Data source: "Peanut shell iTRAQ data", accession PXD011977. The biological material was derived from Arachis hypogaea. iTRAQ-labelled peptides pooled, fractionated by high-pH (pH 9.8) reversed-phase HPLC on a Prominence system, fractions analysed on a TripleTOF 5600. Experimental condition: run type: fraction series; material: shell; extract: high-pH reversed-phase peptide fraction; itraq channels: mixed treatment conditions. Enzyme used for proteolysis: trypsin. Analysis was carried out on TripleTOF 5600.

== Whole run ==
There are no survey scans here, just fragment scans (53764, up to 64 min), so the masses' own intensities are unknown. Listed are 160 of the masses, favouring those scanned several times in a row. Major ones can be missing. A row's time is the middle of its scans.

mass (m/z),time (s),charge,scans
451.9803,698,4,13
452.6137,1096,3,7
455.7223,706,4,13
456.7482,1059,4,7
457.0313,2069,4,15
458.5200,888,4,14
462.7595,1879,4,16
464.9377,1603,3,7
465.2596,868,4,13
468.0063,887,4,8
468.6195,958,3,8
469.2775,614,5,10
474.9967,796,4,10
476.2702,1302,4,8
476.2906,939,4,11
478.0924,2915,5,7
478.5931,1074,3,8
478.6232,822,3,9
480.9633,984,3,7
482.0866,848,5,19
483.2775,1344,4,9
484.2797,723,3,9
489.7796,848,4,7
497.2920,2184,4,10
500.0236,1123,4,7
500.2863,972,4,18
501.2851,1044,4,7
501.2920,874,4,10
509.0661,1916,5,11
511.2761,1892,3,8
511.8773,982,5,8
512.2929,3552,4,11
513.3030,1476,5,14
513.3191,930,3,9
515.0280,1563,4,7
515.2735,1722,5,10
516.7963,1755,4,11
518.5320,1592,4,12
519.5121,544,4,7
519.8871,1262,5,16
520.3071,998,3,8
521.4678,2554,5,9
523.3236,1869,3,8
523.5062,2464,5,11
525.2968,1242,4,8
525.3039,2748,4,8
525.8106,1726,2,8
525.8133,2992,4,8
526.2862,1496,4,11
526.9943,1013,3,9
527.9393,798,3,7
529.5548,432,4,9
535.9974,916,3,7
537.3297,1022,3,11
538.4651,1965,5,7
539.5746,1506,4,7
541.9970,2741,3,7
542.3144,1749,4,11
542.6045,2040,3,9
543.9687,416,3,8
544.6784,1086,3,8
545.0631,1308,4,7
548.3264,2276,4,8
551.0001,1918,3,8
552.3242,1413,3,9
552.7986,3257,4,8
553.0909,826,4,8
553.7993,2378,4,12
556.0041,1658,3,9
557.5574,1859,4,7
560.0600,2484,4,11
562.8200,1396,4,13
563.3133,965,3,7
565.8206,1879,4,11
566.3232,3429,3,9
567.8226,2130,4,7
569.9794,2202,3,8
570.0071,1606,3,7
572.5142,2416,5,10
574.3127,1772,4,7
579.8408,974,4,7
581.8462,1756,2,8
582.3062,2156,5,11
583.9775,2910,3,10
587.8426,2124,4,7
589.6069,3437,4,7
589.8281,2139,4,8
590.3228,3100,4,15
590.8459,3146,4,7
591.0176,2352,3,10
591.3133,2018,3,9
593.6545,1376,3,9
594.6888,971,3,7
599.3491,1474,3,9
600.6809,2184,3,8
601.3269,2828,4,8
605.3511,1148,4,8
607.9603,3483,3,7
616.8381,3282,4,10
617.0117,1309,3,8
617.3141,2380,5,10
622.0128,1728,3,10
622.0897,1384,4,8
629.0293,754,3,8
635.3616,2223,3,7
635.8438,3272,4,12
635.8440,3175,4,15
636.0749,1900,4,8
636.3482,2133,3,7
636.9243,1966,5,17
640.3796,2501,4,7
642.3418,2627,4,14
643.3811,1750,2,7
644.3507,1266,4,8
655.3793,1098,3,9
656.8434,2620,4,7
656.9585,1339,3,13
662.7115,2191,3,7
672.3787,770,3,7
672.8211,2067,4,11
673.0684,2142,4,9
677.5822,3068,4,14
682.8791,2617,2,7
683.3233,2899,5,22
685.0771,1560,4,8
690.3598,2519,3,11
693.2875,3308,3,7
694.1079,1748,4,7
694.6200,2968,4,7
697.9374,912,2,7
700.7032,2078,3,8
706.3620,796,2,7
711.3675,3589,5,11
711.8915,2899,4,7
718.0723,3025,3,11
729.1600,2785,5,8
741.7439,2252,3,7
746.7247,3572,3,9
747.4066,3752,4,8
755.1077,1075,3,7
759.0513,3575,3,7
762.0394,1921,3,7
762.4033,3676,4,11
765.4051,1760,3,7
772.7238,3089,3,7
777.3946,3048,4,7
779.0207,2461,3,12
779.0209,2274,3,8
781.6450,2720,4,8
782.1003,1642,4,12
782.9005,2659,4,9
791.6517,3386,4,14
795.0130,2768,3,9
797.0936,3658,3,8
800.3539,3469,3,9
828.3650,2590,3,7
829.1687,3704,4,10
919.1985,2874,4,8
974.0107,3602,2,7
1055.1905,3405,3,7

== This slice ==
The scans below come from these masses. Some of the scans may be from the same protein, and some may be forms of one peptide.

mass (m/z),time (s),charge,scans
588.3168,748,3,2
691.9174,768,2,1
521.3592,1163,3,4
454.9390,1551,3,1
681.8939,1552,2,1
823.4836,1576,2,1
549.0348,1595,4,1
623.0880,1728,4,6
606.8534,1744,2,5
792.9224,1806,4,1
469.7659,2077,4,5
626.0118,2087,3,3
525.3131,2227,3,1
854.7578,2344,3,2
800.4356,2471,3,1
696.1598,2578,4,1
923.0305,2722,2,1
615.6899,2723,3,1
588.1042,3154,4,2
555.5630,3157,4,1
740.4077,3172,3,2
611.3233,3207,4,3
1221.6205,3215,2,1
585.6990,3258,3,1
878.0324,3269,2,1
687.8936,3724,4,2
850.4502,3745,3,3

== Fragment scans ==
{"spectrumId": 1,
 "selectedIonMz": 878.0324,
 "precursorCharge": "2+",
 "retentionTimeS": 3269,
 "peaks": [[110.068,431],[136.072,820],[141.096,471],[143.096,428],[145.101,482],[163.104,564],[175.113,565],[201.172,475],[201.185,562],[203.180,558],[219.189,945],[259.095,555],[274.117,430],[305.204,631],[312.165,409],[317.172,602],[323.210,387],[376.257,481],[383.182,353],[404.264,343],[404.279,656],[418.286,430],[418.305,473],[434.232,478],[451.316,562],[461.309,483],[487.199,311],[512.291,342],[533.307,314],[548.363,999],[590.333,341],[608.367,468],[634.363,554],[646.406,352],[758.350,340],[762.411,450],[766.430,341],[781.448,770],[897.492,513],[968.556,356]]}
Labelled peaks: {"451.32": "y1", "548.36": "y2", "634.36": "b3", "781.45": "b4"}
Interpretation: [+304.2054]-ISEFILSLPK[+304.2054]
Confidence: 70%
Other candidates: [+304.2054]-IGRPGYRVTK[+304.2054], 10%
Source protein: AB hydrolase-1 domain-containing protein (Ahy_A06g027397, A0A445CNK0), if the peptide is right

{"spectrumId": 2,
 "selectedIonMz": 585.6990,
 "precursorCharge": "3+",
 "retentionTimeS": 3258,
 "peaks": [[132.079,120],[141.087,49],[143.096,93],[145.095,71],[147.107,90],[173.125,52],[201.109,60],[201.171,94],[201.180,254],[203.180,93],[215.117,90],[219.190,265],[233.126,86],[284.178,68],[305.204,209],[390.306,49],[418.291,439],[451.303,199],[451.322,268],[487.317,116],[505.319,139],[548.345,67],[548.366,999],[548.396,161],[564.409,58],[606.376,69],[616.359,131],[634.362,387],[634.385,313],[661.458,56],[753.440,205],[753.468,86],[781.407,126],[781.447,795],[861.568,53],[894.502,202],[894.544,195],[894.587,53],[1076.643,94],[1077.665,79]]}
Labelled peaks: {"390.31": "a1", "418.29": "b1", "451.32": "y1", "487.32": "b2-H2O", "505.32": "b2", "548.37": "y2", "606.38": "a3", "616.36": "b3-H2O", "634.36": "b3", "661.46": "y3", "753.44": "a4", "781.45": "b4", "861.57": "y5", "894.50": "b5", "1076.64": "b7-H2O"}
Interpretation: [+304.2054]-ISEFILSLPK[+304.2054]
Confidence: 99%
Other candidates: none in contention
Source protein: AB hydrolase-1 domain-containing protein (Ahy_A06g027397, A0A445CNK0)

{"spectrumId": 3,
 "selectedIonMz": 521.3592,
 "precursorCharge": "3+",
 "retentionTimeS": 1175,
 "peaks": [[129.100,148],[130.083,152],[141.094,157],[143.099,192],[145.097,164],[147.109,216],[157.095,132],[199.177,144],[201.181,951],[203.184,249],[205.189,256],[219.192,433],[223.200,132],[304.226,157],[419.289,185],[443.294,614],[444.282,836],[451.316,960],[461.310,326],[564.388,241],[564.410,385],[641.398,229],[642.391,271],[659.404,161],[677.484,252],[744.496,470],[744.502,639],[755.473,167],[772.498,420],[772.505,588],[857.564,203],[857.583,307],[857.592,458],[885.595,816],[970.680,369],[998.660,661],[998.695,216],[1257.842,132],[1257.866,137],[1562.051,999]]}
Labelled peaks: {"443.29": "b5 2+", "451.32": "y1", "461.31": "b1", "564.41": "y2", "641.40": "b3-H2O", "642.39": "b3-NH3", "659.40": "b3", "677.48": "y3", "744.50": "a4", "755.47": "b4-NH3", "772.50": "b4", "857.58": "a5", "885.60": "b5", "998.66": "b6", "1562.05": "precursor"}
Interpretation: [+304.2054]-RPTLILIK[+304.2054]
Confidence: 99%
Other candidates: none in contention
Source protein: Protein disulfide-isomerase (Ahy_A08g039303, A0A445BVW9)

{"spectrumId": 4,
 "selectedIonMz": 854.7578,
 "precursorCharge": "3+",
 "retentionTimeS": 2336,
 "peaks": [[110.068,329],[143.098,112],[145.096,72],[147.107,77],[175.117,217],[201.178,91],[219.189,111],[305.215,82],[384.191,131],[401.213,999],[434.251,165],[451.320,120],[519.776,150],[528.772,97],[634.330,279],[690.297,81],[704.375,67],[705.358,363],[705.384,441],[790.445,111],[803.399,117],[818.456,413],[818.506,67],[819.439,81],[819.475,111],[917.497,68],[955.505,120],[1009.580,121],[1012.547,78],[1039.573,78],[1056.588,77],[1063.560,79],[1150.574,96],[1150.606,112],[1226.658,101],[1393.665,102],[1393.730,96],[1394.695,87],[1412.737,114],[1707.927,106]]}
Labelled peaks: {"175.12": "y1", "305.22": "tag ion", "384.19": "y3-NH3", "401.21": "y3", "434.25": "b1", "519.78": "b7-H2O 2+", "634.33": "b3", "690.30": "y6", "705.38": "b4", "803.40": "y7", "818.46": "b5", "955.51": "b6", "1063.56": "y9", "1150.57": "y10", "1226.66": "b9", "1393.67": "y13", "1394.70": "b11-H2O", "1412.74": "b11"}
Interpretation: [+304.2054]-EAEAIHTLGADSFLLSSDPER
Confidence: 99%
Other candidates: none in contention
Source protein: Enoyl reductase (ER) domain-containing protein (Ahy_B03g063593, A0A444ZXU4)

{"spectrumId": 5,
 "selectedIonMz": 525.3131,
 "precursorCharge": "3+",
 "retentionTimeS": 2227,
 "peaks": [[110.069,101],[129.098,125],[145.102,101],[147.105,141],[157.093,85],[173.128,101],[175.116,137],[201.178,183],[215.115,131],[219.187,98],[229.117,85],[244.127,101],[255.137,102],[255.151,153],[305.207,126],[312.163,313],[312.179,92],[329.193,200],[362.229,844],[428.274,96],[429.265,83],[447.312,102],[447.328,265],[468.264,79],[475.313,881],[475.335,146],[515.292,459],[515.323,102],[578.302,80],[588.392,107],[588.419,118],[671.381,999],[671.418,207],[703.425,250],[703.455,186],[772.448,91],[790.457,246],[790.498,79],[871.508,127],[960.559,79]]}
Labelled peaks: {"175.12": "y1", "229.12": "int(LD)", "244.13": "int(GVS)", "312.16": "y3-NH3", "329.19": "y3", "362.23": "b1", "447.33": "a2", "475.31": "b2", "515.29": "y5", "588.39": "b3", "671.38": "y7", "703.43": "b4", "772.45": "b5-H2O", "790.46": "b5", "871.51": "y9", "960.56": "b7"}
Interpretation: [+304.2054]-GLLDSLGVSVGPR
Confidence: 99%
Other candidates: none in contention
Source protein: Spermidine hydroxycinnamoyl transferase (Ahy_B06g084194, A0A444YRA6)

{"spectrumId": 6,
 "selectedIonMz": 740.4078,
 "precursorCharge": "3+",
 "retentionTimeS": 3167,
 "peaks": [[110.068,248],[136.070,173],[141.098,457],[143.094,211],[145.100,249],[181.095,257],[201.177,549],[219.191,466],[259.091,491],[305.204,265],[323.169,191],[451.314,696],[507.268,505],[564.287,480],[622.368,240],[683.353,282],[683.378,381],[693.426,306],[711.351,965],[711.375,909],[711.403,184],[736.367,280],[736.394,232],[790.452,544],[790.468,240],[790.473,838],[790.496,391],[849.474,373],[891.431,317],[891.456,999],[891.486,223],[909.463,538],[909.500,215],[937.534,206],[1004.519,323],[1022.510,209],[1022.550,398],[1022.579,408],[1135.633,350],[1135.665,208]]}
Labelled peaks: {"451.31": "y1", "507.27": "b2", "564.29": "b3", "693.43": "y4", "711.35": "b4", "790.47": "y5", "891.46": "b6-H2O", "909.46": "b6", "937.53": "y6", "1004.52": "b7-H2O", "1022.55": "b7", "1135.63": "b8"}
Interpretation: [+304.2054]-SDGFPTLLFFPAGNK[+304.2054]
Confidence: 99%
Other candidates: none in contention
Source protein: Protein disulfide-isomerase (Ahy_A08g039303, A0A445BVW9)

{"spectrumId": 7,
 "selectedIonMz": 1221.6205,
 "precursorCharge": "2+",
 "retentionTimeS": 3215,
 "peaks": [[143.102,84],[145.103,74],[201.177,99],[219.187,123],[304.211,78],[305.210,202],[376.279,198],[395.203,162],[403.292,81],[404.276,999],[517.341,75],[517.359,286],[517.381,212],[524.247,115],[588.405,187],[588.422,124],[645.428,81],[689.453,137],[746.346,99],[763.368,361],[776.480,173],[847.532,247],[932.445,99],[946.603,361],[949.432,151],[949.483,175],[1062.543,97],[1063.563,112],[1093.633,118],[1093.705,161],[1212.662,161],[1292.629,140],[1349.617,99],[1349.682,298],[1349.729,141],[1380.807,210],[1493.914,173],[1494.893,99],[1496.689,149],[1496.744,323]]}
Labelled peaks: {"376.28": "a1", "395.20": "y3", "404.28": "b1", "517.36": "b2", "524.25": "y4", "588.41": "b3", "689.45": "b4", "746.35": "y7-NH3", "763.37": "y7", "776.48": "b5", "847.53": "b6", "946.60": "b7", "1062.54": "y9", "1212.66": "precursor-H2O 2+", "1292.63": "y11", "1496.74": "y13"}
Interpretation: [+304.2054]-VIATSAVFGTEIWPAAEYGR
Confidence: 99%
Other candidates: none in contention
Source protein: PDZ domain-containing protein (Ahy_B03g063395, A0A444ZX67)

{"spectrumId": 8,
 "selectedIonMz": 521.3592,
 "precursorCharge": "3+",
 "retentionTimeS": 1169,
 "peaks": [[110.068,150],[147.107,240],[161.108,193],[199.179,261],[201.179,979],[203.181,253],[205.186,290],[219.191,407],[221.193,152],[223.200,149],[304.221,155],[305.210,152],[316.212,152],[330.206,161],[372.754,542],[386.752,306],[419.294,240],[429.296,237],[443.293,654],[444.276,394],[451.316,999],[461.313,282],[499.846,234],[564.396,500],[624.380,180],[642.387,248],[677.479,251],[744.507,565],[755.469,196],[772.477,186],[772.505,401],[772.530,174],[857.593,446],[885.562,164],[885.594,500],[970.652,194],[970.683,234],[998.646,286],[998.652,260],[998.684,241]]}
Same precursor as scan 3 and at about the same time. Recurring here: scan 3's b1, b4, b5, b5 2+, b6, y1, y2 and y3.
Labelled peaks: {"305.21": "tag ion", "330.21": "b3 2+", "386.75": "b4 2+", "443.29": "b5 2+", "451.32": "y1", "461.31": "b1", "499.85": "b6 2+", "564.40": "y2", "642.39": "b3-NH3", "677.48": "y3", "755.47": "b4-NH3", "772.51": "b4", "885.59": "b5", "998.65": "b6"}
Interpretation: [+304.2054]-RPTLILIK[+304.2054]
Confidence: 99%
Other candidates: none in contention
Source protein: Protein disulfide-isomerase (Ahy_A08g039303, A0A445BVW9)

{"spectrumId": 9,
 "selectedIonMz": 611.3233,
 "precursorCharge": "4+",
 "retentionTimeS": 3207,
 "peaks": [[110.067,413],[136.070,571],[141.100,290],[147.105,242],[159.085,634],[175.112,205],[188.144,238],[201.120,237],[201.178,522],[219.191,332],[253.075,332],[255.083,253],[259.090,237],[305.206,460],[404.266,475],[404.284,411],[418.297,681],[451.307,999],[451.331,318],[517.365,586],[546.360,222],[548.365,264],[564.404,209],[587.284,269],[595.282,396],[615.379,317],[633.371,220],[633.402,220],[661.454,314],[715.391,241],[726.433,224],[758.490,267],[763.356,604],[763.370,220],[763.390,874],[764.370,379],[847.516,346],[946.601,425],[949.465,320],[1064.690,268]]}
Same neutral mass as scan 7, at another charge and at about the same time. Recurring here: that scan's b1, b2, b6, b7 and y7.
Labelled peaks: {"404.28": "b1", "517.37": "b2", "587.28": "y10-H2O 2+", "595.28": "y5", "763.37": "y7", "847.52": "b6", "946.60": "b7", "949.47": "y8"}
Interpretation: [+304.2054]-VIATSAVFGTEIWPAAEYGR
Confidence: 90%
Other candidates: none in contention
Source protein: PDZ domain-containing protein (Ahy_B03g063395, A0A444ZX67)

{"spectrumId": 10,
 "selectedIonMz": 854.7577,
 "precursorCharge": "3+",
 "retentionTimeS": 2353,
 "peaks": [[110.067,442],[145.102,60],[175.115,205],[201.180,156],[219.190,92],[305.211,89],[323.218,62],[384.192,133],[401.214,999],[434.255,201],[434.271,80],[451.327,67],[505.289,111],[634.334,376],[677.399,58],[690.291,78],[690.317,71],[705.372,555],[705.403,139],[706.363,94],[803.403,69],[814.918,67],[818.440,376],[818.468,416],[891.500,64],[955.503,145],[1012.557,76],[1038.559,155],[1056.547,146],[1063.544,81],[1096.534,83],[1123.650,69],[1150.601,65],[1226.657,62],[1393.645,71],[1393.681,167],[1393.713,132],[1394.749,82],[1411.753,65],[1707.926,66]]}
Same precursor as scan 4 and at about the same time. Shared peaks include scan 4's b4, b5, b6, b9, y3, y7, y9 and y13.
Labelled peaks: {"305.21": "tag ion", "384.19": "y3-NH3", "401.21": "y3", "434.26": "b1", "505.29": "b2", "634.33": "b3", "690.32": "y6", "705.37": "b4", "803.40": "y7", "814.92": "b13-H2O 2+", "818.47": "b5", "955.50": "b6", "1038.56": "b7-H2O", "1056.55": "b7", "1063.54": "y9", "1226.66": "b9", "1393.65": "y13", "1394.75": "b11-H2O"}
Interpretation: [+304.2054]-EAEAIHTLGADSFLLSSDPER
Confidence: 99%
Other candidates: none in contention
Source protein: Enoyl reductase (ER) domain-containing protein (Ahy_B03g063593, A0A444ZXU4)

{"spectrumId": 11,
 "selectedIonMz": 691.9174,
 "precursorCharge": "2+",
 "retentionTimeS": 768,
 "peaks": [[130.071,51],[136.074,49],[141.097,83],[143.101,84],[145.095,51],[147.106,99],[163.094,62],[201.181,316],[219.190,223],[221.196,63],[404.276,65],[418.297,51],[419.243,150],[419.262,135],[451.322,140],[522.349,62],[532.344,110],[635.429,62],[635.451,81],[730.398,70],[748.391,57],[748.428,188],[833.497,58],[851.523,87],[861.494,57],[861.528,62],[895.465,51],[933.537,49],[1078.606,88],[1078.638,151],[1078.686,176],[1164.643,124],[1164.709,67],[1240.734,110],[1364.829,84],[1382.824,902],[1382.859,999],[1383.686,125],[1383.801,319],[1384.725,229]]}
Labelled peaks: {"419.26": "b1", "451.32": "y1", "522.35": "y2", "532.34": "b2", "635.43": "y3", "730.40": "b4-H2O", "748.43": "b4", "833.50": "y5-H2O", "851.52": "y5", "861.49": "b5", "1382.86": "precursor"}
Interpretation: [+304.2054]-NLTDLAK[+304.2054]
Confidence: 99%
Other candidates: none in contention
Source protein: Trans-cinnamate 4-monooxygenase (Ahy_B07g087320, A0A444YBS5)

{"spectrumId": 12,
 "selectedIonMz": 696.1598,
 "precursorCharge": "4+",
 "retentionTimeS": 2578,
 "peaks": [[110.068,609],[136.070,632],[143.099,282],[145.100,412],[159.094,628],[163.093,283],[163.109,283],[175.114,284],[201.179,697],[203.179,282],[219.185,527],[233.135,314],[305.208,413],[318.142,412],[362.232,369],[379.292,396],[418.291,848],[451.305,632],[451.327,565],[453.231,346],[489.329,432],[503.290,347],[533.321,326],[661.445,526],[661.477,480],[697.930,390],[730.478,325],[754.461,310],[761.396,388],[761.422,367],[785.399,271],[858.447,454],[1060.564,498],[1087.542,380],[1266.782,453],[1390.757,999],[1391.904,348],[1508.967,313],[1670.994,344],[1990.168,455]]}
Labelled peaks: none
Interpretation: no reliable match

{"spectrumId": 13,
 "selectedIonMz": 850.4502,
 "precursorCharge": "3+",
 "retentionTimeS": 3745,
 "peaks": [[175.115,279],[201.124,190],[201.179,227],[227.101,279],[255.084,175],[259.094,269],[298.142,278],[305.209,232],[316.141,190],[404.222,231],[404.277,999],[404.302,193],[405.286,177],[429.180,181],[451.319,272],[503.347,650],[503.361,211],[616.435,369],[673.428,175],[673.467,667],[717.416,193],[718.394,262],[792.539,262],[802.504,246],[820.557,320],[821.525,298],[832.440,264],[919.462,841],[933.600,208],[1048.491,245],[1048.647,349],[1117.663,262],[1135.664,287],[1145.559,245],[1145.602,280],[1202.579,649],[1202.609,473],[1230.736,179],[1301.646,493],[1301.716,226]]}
Labelled peaks: {"201.12": "int(SL)", "227.10": "int(PE)", "404.22": "y4", "404.28": "b1", "503.35": "b2", "616.44": "b3", "673.47": "b4", "802.50": "b5-H2O", "919.46": "y9", "933.60": "b6", "1048.49": "y10", "1048.65": "b7", "1117.66": "b8-H2O", "1135.66": "b8", "1145.56": "y11", "1202.58": "y12", "1230.74": "b9-H2O", "1301.65": "y13"}
Interpretation: [+304.2054]-VVLGFLN[+0.9840]SLVGPESDELAAASR
Confidence: 99%
Other candidates: none in contention
Source protein: a variant or close relative of Protein disulfide-isomerase (Ahy_A08g039303, A0A445BVW9)

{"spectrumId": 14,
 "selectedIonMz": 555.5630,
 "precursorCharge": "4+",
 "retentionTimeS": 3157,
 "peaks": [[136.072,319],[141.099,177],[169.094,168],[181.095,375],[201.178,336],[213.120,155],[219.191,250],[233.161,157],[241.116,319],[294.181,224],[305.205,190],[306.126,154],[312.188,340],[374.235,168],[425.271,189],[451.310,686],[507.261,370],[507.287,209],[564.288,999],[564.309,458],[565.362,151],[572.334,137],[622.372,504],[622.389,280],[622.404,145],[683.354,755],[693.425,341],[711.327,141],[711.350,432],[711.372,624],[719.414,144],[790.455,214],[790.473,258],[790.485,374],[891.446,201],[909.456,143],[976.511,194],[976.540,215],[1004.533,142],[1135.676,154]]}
Same neutral mass as scan 6, at another charge and at about the same time. Shared peaks include scan 6's b3, b6, y1, y4 and y5.
Labelled peaks: {"451.31": "y1", "564.29": "b3", "565.36": "y2", "622.39": "y3", "693.43": "y4", "711.37": "b4", "719.41": "int(PTLLFF)", "790.47": "y5", "891.45": "b6-H2O", "909.46": "b6", "1004.53": "b7-H2O"}
Interpretation: [+304.2054]-SDGFPTLLFFPAGNK[+304.2054]
Confidence: 99%
Other candidates: none in contention
Source protein: Protein disulfide-isomerase (Ahy_A08g039303, A0A445BVW9)

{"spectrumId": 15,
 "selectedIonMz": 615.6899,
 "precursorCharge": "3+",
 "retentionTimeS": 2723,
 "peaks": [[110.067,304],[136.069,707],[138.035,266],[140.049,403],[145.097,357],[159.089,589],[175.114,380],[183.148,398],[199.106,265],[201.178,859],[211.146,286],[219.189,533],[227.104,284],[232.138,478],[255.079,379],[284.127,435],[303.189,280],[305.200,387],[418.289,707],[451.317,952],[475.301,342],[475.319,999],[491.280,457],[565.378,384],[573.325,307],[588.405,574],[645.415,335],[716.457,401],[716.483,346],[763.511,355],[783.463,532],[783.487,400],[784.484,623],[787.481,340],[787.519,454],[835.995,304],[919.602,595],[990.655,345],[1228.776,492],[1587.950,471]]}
Labelled peaks: {"175.11": "y1", "232.14": "y2", "418.29": "b1", "475.32": "b2", "573.33": "y5", "588.41": "b3", "716.46": "b4", "783.46": "y7", "787.48": "b5"}
Interpretation: [+304.2054]-LGIQAFQPILVEGR
Confidence: 99%
Other candidates: none in contention
Source protein: Multifunctional fusion protein (Ahy_B06g082481, A0A444YNE5)

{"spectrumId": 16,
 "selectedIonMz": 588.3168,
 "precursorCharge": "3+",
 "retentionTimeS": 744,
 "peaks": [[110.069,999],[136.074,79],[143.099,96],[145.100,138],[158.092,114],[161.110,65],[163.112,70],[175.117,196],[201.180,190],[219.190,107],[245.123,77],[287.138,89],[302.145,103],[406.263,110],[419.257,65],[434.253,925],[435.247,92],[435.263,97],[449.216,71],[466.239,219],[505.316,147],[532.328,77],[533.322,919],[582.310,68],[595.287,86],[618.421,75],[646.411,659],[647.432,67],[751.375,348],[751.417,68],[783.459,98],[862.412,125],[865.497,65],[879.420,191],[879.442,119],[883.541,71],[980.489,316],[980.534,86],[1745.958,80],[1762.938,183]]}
Labelled peaks: {"110.07": "immonium H", "158.09": "y1-NH3", "175.12": "y1", "245.12": "y2-NH3", "287.14": "int(TQG)", "302.15": "y3-NH3", "406.26": "a1", "434.25": "b1", "449.22": "y4-NH3", "466.24": "y4", "533.32": "b2", "582.31": "precursor-H2O 3+", "595.29": "y5", "618.42": "a3", "646.41": "b3", "751.38": "y7", "783.46": "b4", "862.41": "y8-NH3", "879.44": "y8", "980.49": "y9", "1762.94": "precursor"}
Interpretation: [+304.2054]-EVLHTQGVEFGSR
Confidence: 99%
Other candidates: none in contention
Source protein: Trans-cinnamate 4-monooxygenase (Ahy_B07g087320, A0A444YBS5)

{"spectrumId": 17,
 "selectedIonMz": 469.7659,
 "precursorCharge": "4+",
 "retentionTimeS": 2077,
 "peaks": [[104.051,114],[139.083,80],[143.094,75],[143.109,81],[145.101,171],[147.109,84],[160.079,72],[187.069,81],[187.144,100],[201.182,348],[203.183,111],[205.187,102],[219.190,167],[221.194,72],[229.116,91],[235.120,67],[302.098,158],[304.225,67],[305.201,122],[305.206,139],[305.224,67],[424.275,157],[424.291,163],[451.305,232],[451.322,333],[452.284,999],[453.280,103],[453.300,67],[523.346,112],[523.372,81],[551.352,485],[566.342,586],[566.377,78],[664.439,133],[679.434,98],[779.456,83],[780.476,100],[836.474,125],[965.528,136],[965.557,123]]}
Labelled peaks: {"104.05": "immonium M", "302.10": "int(DGE)", "424.29": "a1", "451.32": "y1", "452.28": "b1", "523.35": "a2", "551.35": "b2", "566.34": "y2", "664.44": "b3", "679.43": "y3", "779.46": "b4", "780.48": "y4", "836.47": "b5", "965.53": "b6"}
Interpretation: [+304.2054]-FVLDGEMTIDK[+304.2054]
Confidence: 99%
Other candidates: none in contention
Source protein: Protein disulfide-isomerase (Ahy_A08g039303, A0A445BVW9)

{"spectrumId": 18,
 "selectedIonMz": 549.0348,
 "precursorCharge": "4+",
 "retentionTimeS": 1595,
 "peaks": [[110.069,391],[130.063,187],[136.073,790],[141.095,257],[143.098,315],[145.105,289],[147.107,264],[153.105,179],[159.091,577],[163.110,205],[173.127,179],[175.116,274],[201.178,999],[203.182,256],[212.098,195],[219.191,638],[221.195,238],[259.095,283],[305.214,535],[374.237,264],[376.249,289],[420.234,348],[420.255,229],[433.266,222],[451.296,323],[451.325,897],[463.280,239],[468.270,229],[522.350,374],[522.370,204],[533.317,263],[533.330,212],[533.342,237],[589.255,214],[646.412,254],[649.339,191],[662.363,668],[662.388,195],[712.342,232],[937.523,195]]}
Labelled peaks: {"110.07": "immonium H", "136.07": "immonium Y", "175.12": "y1", "305.21": "tag ion", "589.26": "b8 2+", "649.34": "b4-H2O", "662.36": "y5"}
Interpretation: [+304.2054]-SGMSHEEDQLIPNLYR
Confidence: 60%
Other candidates: none in contention
Source protein: MPN domain-containing protein (Ahy_A07g037399, A0A445CIN5), if the peptide is right

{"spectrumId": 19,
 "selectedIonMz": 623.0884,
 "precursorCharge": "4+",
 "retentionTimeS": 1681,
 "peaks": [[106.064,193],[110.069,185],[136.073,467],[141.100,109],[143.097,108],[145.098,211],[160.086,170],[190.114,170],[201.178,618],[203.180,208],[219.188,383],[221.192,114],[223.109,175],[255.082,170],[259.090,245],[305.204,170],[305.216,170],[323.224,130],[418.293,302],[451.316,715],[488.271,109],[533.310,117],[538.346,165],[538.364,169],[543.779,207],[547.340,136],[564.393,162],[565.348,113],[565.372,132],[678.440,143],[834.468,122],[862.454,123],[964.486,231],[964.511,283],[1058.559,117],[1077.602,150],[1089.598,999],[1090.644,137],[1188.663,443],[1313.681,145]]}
Labelled peaks: {"451.32": "y1", "543.78": "b6 2+", "564.39": "y2", "1313.68": "b8"}
Interpretation: [+304.2054]-RFDESFINENAINAIK[+304.2054]
Confidence: 90%
Other candidates: none in contention
Source protein: PDZ domain-containing protein (Ahy_B03g063395, A0A444ZX67)

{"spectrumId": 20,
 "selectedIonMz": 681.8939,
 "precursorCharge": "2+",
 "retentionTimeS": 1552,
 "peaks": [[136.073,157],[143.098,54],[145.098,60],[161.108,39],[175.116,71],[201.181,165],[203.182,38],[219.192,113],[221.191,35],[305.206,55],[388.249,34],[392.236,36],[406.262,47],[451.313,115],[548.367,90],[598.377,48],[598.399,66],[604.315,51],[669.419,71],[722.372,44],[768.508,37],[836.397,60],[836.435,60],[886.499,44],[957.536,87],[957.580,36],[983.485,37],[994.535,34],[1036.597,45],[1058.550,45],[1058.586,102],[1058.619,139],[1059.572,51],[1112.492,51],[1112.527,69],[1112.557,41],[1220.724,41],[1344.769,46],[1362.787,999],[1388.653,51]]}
Labelled peaks: {"175.12": "y1", "406.26": "b1", "886.50": "y8", "957.54": "y9", "1362.79": "precursor"}
Interpretation: [+304.2054]-TAEEVAALVR
Confidence: 90%
Other candidates: none in contention
Source protein: MPN domain-containing protein (Ahy_A07g037399, A0A445CIN5)

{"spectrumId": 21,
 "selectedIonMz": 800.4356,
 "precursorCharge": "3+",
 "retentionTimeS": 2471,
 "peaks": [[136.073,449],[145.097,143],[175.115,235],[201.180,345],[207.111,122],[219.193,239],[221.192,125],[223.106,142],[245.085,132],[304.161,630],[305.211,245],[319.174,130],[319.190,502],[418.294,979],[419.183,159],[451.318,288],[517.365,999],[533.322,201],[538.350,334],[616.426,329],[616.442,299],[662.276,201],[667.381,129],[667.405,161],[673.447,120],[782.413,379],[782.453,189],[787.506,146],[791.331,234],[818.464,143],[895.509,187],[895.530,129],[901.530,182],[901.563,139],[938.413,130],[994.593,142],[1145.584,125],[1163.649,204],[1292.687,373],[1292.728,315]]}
Labelled peaks: {"305.21": "tag ion", "418.29": "b1", "451.32": "y1", "517.37": "b2", "538.35": "y2", "616.43": "b3", "667.38": "y3", "673.45": "b4", "782.41": "y4", "787.51": "b5", "895.51": "y5", "901.53": "b6", "1163.65": "b8", "1292.69": "b9"}
Interpretation: [+304.2054]-IVVGNNFDEIVLDESK[+304.2054]
Confidence: 99%
Other candidates: none in contention
Source protein: Protein disulfide-isomerase (Ahy_A08g039303, A0A445BVW9)

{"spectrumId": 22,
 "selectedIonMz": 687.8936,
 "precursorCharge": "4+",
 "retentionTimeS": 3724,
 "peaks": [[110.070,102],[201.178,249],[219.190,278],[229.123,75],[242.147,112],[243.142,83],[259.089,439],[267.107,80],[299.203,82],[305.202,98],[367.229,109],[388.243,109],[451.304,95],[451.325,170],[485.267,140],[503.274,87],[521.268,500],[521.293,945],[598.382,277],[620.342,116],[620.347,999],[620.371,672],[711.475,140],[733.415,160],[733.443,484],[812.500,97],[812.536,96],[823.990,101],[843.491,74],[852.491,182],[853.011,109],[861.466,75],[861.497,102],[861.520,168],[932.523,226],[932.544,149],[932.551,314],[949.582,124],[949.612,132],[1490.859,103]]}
Labelled peaks: {"110.07": "immonium H", "451.33": "y1", "503.27": "b2-H2O", "521.29": "b2", "598.38": "y2", "620.35": "b3", "711.48": "y3", "733.44": "b4", "812.54": "y4", "823.99": "y12 2+", "843.49": "b5-H2O", "852.49": "y13 2+", "861.50": "b5", "932.54": "b6", "932.55": "y5-NH3", "949.58": "y5", "1490.86": "y10"}
Interpretation: [+304.2054]-TDVIQALGGVEGILEHTLFK[+304.2054]
Confidence: 99%
Other candidates: none in contention
Source protein: MPN domain-containing protein (Ahy_A07g037399, A0A445CIN5)

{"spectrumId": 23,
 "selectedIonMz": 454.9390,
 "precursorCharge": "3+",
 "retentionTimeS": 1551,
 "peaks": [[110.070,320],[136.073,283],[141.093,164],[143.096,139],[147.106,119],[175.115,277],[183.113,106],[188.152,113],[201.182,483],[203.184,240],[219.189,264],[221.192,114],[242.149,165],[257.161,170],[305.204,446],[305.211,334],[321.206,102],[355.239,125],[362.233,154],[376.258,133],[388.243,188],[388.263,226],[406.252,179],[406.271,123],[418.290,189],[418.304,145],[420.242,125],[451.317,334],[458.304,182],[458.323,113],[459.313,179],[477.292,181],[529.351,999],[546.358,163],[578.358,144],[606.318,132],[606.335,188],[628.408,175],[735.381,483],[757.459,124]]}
Labelled peaks: {"175.12": "y1", "242.15": "int(VAA)", "257.16": "y2-NH3", "305.21": "tag ion", "406.25": "b1", "458.30": "y4", "477.29": "b2", "529.35": "y5", "606.34": "b3", "628.41": "y6", "735.38": "b4", "757.46": "y7"}
Interpretation: [+304.2054]-TAEEVAALVR
Confidence: 99%
Other candidates: none in contention
Source protein: MPN domain-containing protein (Ahy_A07g037399, A0A445CIN5)

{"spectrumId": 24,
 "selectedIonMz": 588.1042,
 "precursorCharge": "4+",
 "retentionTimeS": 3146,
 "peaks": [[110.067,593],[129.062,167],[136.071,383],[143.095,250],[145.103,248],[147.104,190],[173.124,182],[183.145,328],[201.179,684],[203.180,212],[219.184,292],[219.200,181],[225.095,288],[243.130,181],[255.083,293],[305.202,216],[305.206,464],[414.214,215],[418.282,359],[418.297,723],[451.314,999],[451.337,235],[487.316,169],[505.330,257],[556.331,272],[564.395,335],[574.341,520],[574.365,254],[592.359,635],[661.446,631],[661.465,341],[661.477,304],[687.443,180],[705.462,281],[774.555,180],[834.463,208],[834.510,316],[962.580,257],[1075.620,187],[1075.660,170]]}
Labelled peaks: {"418.30": "b1", "451.31": "y1", "487.32": "b2-H2O", "505.33": "b2", "564.40": "y2", "574.34": "b3-H2O", "592.36": "b3", "661.45": "y3", "687.44": "b4-H2O", "1075.62": "b7"}
Interpretation: [+304.2054]-ISSLEQIYLHSLPIK[+304.2054]
Confidence: 99%
Other candidates: none in contention
Source protein: Small ribosomal subunit protein uS5 (Ahy_A03g010797, A0A445DNJ4)

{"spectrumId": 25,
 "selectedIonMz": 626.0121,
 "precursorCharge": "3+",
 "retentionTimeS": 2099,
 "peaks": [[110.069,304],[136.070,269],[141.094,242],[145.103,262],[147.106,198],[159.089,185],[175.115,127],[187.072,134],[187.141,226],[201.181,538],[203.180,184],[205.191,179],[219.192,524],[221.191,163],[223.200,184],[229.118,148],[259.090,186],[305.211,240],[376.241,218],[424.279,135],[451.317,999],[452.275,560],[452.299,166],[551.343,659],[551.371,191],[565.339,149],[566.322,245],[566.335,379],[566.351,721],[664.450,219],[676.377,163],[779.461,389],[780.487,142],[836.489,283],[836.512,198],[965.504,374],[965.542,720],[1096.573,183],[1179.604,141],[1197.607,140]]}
The same neutral mass as scan 17, in a different charge state and at about the same time. Shared peaks include scan 17's b1, b2, b4, b5, b6, y1, y2 and y4.
Labelled peaks: {"187.07": "int(GE)", "229.12": "int(LD)", "305.21": "tag ion", "424.28": "a1", "451.32": "y1", "452.28": "b1", "551.34": "b2", "566.35": "y2", "779.46": "b4", "780.49": "y4", "836.49": "b5", "965.54": "b6", "1096.57": "b7", "1179.60": "b8-H2O", "1197.61": "b8"}
Interpretation: [+304.2054]-FVLDGEMTIDK[+304.2054]
Confidence: 99%
Other candidates: none in contention
Source protein: Protein disulfide-isomerase (Ahy_A08g039303, A0A445BVW9)

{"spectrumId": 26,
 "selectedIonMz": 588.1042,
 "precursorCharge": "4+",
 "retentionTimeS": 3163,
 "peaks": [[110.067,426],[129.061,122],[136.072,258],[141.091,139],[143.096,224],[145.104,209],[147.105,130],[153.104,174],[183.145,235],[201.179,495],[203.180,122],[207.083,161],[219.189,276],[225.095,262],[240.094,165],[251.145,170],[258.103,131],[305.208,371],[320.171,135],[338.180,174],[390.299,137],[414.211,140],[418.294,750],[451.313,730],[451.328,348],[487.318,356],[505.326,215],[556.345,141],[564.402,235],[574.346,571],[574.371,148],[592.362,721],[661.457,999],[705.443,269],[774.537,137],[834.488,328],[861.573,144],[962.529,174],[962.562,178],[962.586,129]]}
The same precursor as scan 24 and at about the same time. Recurring here: that scan's b1, b2, b3, y1, y2 and y3.
Labelled peaks: {"320.17": "int(LHS-H2O)", "338.18": "int(LHS)", "390.30": "a1", "414.21": "int(YLH)", "418.29": "b1", "451.31": "y1", "487.32": "b2-H2O", "505.33": "b2", "564.40": "y2", "574.35": "b3-H2O", "592.36": "b3", "661.46": "y3", "705.44": "b4", "774.54": "y4", "834.49": "b5", "861.57": "y5", "962.56": "b6"}
Interpretation: [+304.2054]-ISSLEQIYLHSLPIK[+304.2054]
Confidence: 99%
Other candidates: none in contention
Source protein: Small ribosomal subunit protein uS5 (Ahy_A03g010797, A0A445DNJ4)

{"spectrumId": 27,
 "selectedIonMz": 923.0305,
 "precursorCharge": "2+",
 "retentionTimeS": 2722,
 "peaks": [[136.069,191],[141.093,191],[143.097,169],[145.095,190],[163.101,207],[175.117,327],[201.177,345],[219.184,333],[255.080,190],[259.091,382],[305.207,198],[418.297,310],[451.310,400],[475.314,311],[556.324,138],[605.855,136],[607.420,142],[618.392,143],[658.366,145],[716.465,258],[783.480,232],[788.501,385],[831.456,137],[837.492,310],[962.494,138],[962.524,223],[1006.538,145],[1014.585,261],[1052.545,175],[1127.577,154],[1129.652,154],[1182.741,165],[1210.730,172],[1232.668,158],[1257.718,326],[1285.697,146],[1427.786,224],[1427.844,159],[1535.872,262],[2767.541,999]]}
Same neutral mass as scan 15, at another charge and at about the same time. Recurring here: scan 15's b1, b2, b4, y1 and y7.
Labelled peaks: {"175.12": "y1", "418.30": "b1", "475.31": "b2", "556.32": "y10-H2O 2+", "716.47": "b4", "783.48": "y7", "1129.65": "y10", "1257.72": "y11", "1427.79": "y13"}
Interpretation: [+304.2054]-LGIQAFQPILVEGR
Confidence: 90%
Other candidates: none in contention
Source protein: Multifunctional fusion protein (Ahy_B06g082481, A0A444YNE5)

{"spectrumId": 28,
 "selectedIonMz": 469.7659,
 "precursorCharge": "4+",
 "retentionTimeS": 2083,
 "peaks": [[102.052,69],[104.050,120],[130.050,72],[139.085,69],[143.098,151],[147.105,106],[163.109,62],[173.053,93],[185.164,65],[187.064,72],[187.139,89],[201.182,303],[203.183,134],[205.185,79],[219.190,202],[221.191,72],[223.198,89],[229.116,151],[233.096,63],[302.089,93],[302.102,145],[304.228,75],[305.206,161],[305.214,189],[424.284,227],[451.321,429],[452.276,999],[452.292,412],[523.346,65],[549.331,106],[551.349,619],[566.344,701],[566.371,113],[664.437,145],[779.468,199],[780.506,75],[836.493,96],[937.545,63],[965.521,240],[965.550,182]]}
The same precursor as scan 17 and at about the same time. The peaks in common include scan 17's b1, b2, b3, b4, b5, b6, y1 and y2.
Labelled peaks: {"104.05": "immonium M", "233.10": "int(MT)", "302.10": "int(DGE)", "305.21": "tag ion", "424.28": "a1", "451.32": "y1", "452.28": "b1", "523.35": "a2", "551.35": "b2", "566.34": "y2", "664.44": "b3", "779.47": "b4", "836.49": "b5", "965.52": "b6"}
Interpretation: [+304.2054]-FVLDGEMTIDK[+304.2054]
Confidence: 99%
Other candidates: none in contention
Source protein: Protein disulfide-isomerase (Ahy_A08g039303, A0A445BVW9)

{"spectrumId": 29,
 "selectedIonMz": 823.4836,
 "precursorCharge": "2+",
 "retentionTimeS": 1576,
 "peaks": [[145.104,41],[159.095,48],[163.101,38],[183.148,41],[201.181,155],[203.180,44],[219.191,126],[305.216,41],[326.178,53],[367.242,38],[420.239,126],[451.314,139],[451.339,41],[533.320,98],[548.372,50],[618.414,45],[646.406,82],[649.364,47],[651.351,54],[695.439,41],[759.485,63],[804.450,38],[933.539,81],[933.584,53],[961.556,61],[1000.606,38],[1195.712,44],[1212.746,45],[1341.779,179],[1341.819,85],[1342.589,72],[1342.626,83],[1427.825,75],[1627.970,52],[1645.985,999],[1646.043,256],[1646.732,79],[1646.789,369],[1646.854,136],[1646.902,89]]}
Labelled peaks: {"420.24": "b1", "451.31": "y1", "533.32": "b2", "618.41": "a3", "646.41": "b3", "759.49": "b4", "961.56": "b6"}
Interpretation: [+304.2054]-DLILSDYAK[+304.2054]
Confidence: 90%
Other candidates: none in contention
Source protein: MPN domain-containing protein (Ahy_A07g037399, A0A445CIN5)

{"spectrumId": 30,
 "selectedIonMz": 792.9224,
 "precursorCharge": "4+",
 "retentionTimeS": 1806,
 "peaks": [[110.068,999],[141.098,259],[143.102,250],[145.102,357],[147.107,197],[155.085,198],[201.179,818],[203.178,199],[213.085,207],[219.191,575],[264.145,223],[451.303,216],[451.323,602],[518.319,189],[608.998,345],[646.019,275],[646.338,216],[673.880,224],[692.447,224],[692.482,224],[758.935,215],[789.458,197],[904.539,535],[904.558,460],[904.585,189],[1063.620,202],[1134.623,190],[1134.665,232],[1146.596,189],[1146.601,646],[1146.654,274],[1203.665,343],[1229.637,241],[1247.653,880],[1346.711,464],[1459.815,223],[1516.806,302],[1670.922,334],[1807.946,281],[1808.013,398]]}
Labelled peaks: {"213.09": "int(PD)", "451.32": "y1", "518.32": "b2", "646.02": "b15 3+", "692.45": "y3", "789.46": "b4", "904.54": "y5", "1134.62": "y7", "1146.60": "b7", "1229.64": "b8-H2O", "1247.65": "b8", "1346.71": "b9", "1459.82": "b10", "1516.81": "b11", "1670.92": "b13", "1807.95": "b14"}
Interpretation: [+304.2054]-NVRDEIDTVLGPGHQVTEPDLQK[+304.2054]
Confidence: 99%
Other candidates: none in contention
Source protein: Trans-cinnamate 4-monooxygenase (Ahy_B07g087320, A0A444YBS5)

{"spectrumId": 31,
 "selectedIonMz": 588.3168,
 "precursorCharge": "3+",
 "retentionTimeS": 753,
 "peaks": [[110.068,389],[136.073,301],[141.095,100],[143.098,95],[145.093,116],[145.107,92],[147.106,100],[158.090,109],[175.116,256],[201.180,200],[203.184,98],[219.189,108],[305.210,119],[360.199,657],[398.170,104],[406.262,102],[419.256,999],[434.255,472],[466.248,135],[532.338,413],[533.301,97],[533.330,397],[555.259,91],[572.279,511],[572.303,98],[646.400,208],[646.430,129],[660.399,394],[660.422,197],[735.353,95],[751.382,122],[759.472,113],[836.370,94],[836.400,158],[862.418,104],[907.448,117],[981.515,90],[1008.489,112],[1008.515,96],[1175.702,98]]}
The same precursor as scan 16 and at about the same time. Recurring here: that scan's b1, b2, b3, y1, y4 and y7.
Labelled peaks: {"158.09": "y1-NH3", "175.12": "y1", "406.26": "a1", "434.26": "b1", "466.25": "y4", "533.33": "b2", "646.40": "b3", "751.38": "y7", "862.42": "y8-NH3"}
Interpretation: [+304.2054]-EVLHTQGVEFGSR
Confidence: 99%
Other candidates: none in contention
Source protein: Trans-cinnamate 4-monooxygenase (Ahy_B07g087320, A0A444YBS5)

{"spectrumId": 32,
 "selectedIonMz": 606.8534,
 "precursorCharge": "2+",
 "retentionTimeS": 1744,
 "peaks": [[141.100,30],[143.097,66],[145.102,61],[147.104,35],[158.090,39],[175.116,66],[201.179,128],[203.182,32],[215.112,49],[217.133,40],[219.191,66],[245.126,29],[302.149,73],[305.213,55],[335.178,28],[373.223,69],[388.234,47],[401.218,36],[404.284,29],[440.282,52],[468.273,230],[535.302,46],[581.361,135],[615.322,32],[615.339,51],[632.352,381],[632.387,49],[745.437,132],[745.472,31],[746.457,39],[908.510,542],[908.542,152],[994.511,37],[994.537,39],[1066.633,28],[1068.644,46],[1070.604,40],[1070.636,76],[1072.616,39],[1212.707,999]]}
Labelled peaks: {"158.09": "y1-NH3", "175.12": "y1", "215.11": "y2-NH3", "302.15": "int(PFG)", "305.21": "tag ion", "373.22": "y7 2+", "388.23": "y4", "401.22": "int(PFGV)", "440.28": "a1", "468.27": "b1", "535.30": "y5", "581.36": "b2", "615.32": "y6-NH3", "632.35": "y6", "745.44": "y7", "1212.71": "precursor"}
Interpretation: [+304.2054]-YLPFGVGR
Confidence: 95%
Other candidates: none in contention
Source protein: Trans-cinnamate 4-monooxygenase (Ahy_B07g087320, A0A444YBS5)

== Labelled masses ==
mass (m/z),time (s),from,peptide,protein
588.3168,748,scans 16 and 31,[+304.2054]-EVLHTQGVEFGSR,Trans-cinnamate 4-monooxygenase (A0A444YBS5)
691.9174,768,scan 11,[+304.2054]-NLTDLAK[+304.2054],Trans-cinnamate 4-monooxygenase (A0A444YBS5)
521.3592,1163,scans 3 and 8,[+304.2054]-RPTLILIK[+304.2054],Protein disulfide-isomerase (A0A445BVW9)
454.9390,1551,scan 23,[+304.2054]-TAEEVAALVR,MPN domain-containing protein (A0A445CIN5)
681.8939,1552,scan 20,[+304.2054]-TAEEVAALVR,MPN domain-containing protein (A0A445CIN5)
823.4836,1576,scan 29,[+304.2054]-DLILSDYAK[+304.2054],MPN domain-containing protein (A0A445CIN5)
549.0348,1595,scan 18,[+304.2054]-SGMSHEEDQLIPNLYR (uncertain),"MPN domain-containing protein (A0A445CIN5), if the peptide is right"
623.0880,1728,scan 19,[+304.2054]-RFDESFINENAINAIK[+304.2054],PDZ domain-containing protein (A0A444ZX67)
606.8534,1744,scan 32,[+304.2054]-YLPFGVGR,Trans-cinnamate 4-monooxygenase (A0A444YBS5)
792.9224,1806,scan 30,[+304.2054]-NVRDEIDTVLGPGHQVTEPDLQK[+304.2054],Trans-cinnamate 4-monooxygenase (A0A444YBS5)
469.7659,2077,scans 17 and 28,[+304.2054]-FVLDGEMTIDK[+304.2054],Protein disulfide-isomerase (A0A445BVW9)
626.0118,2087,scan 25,[+304.2054]-FVLDGEMTIDK[+304.2054],Protein disulfide-isomerase (A0A445BVW9)
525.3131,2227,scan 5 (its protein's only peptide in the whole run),[+304.2054]-GLLDSLGVSVGPR,Spermidine hydroxycinnamoyl transferase (A0A444YRA6) (rests on one peptide)
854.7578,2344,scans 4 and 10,[+304.2054]-EAEAIHTLGADSFLLSSDPER,Enoyl reductase (ER) domain-containing protein (A0A444ZXU4)
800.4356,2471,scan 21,[+304.2054]-IVVGNNFDEIVLDESK[+304.2054],Protein disulfide-isomerase (A0A445BVW9)
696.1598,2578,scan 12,unknown,-
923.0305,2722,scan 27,[+304.2054]-LGIQAFQPILVEGR,Multifunctional fusion protein (A0A444YNE5)
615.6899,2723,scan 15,[+304.2054]-LGIQAFQPILVEGR,Multifunctional fusion protein (A0A444YNE5)
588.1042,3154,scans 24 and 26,[+304.2054]-ISSLEQIYLHSLPIK[+304.2054],Small ribosomal subunit protein uS5 (A0A445DNJ4)
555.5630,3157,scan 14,[+304.2054]-SDGFPTLLFFPAGNK[+304.2054],Protein disulfide-isomerase (A0A445BVW9)
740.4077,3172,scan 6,[+304.2054]-SDGFPTLLFFPAGNK[+304.2054],Protein disulfide-isomerase (A0A445BVW9)
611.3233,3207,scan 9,[+304.2054]-VIATSAVFGTEIWPAAEYGR,PDZ domain-containing protein (A0A444ZX67)
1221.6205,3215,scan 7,[+304.2054]-VIATSAVFGTEIWPAAEYGR,PDZ domain-containing protein (A0A444ZX67)
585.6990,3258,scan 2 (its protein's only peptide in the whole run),[+304.2054]-ISEFILSLPK[+304.2054],AB hydrolase-1 domain-containing protein (A0A445CNK0) (rests on one peptide)
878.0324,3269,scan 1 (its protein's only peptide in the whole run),[+304.2054]-ISEFILSLPK[+304.2054] (uncertain),"AB hydrolase-1 domain-containing protein (A0A445CNK0), if the peptide is right (rests on one peptide)"
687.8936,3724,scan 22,[+304.2054]-TDVIQALGGVEGILEHTLFK[+304.2054],MPN domain-containing protein (A0A445CIN5)
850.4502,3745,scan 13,[+304.2054]-VVLGFLN[+0.9840]SLVGPESDELAAASR,a variant or close relative of Protein disulfide-isomerase (A0A445BVW9)

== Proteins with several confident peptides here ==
- Scans 3, 6, 8, 13, 14, 17, 21, 25 and 28: 5 peptides of Protein disulfide-isomerase (Ahy_A08g039303, A0A445BVW9) or of its close relatives.
- Scans 7, 9 and 19: 2 peptides of PDZ domain-containing protein (Ahy_B03g063395, A0A444ZX67). These scans cover residues 131-150 and 335-350 of its 358 residues.
- Scans 11, 16, 30, 31 and 32: 4 peptides of Trans-cinnamate 4-monooxygenase (Ahy_B07g087320, A0A444YBS5). These scans cover residues 57-63, 89-101, 331-353 and 437-444 of its 505 residues.
- Scans 20, 22, 23 and 29: 3 peptides of MPN domain-containing protein (Ahy_A07g037399, A0A445CIN5). These scans cover residues 1490-1509, 1851-1860 and 1995-2003 of its 2346 residues. Scan 18 may belong here too.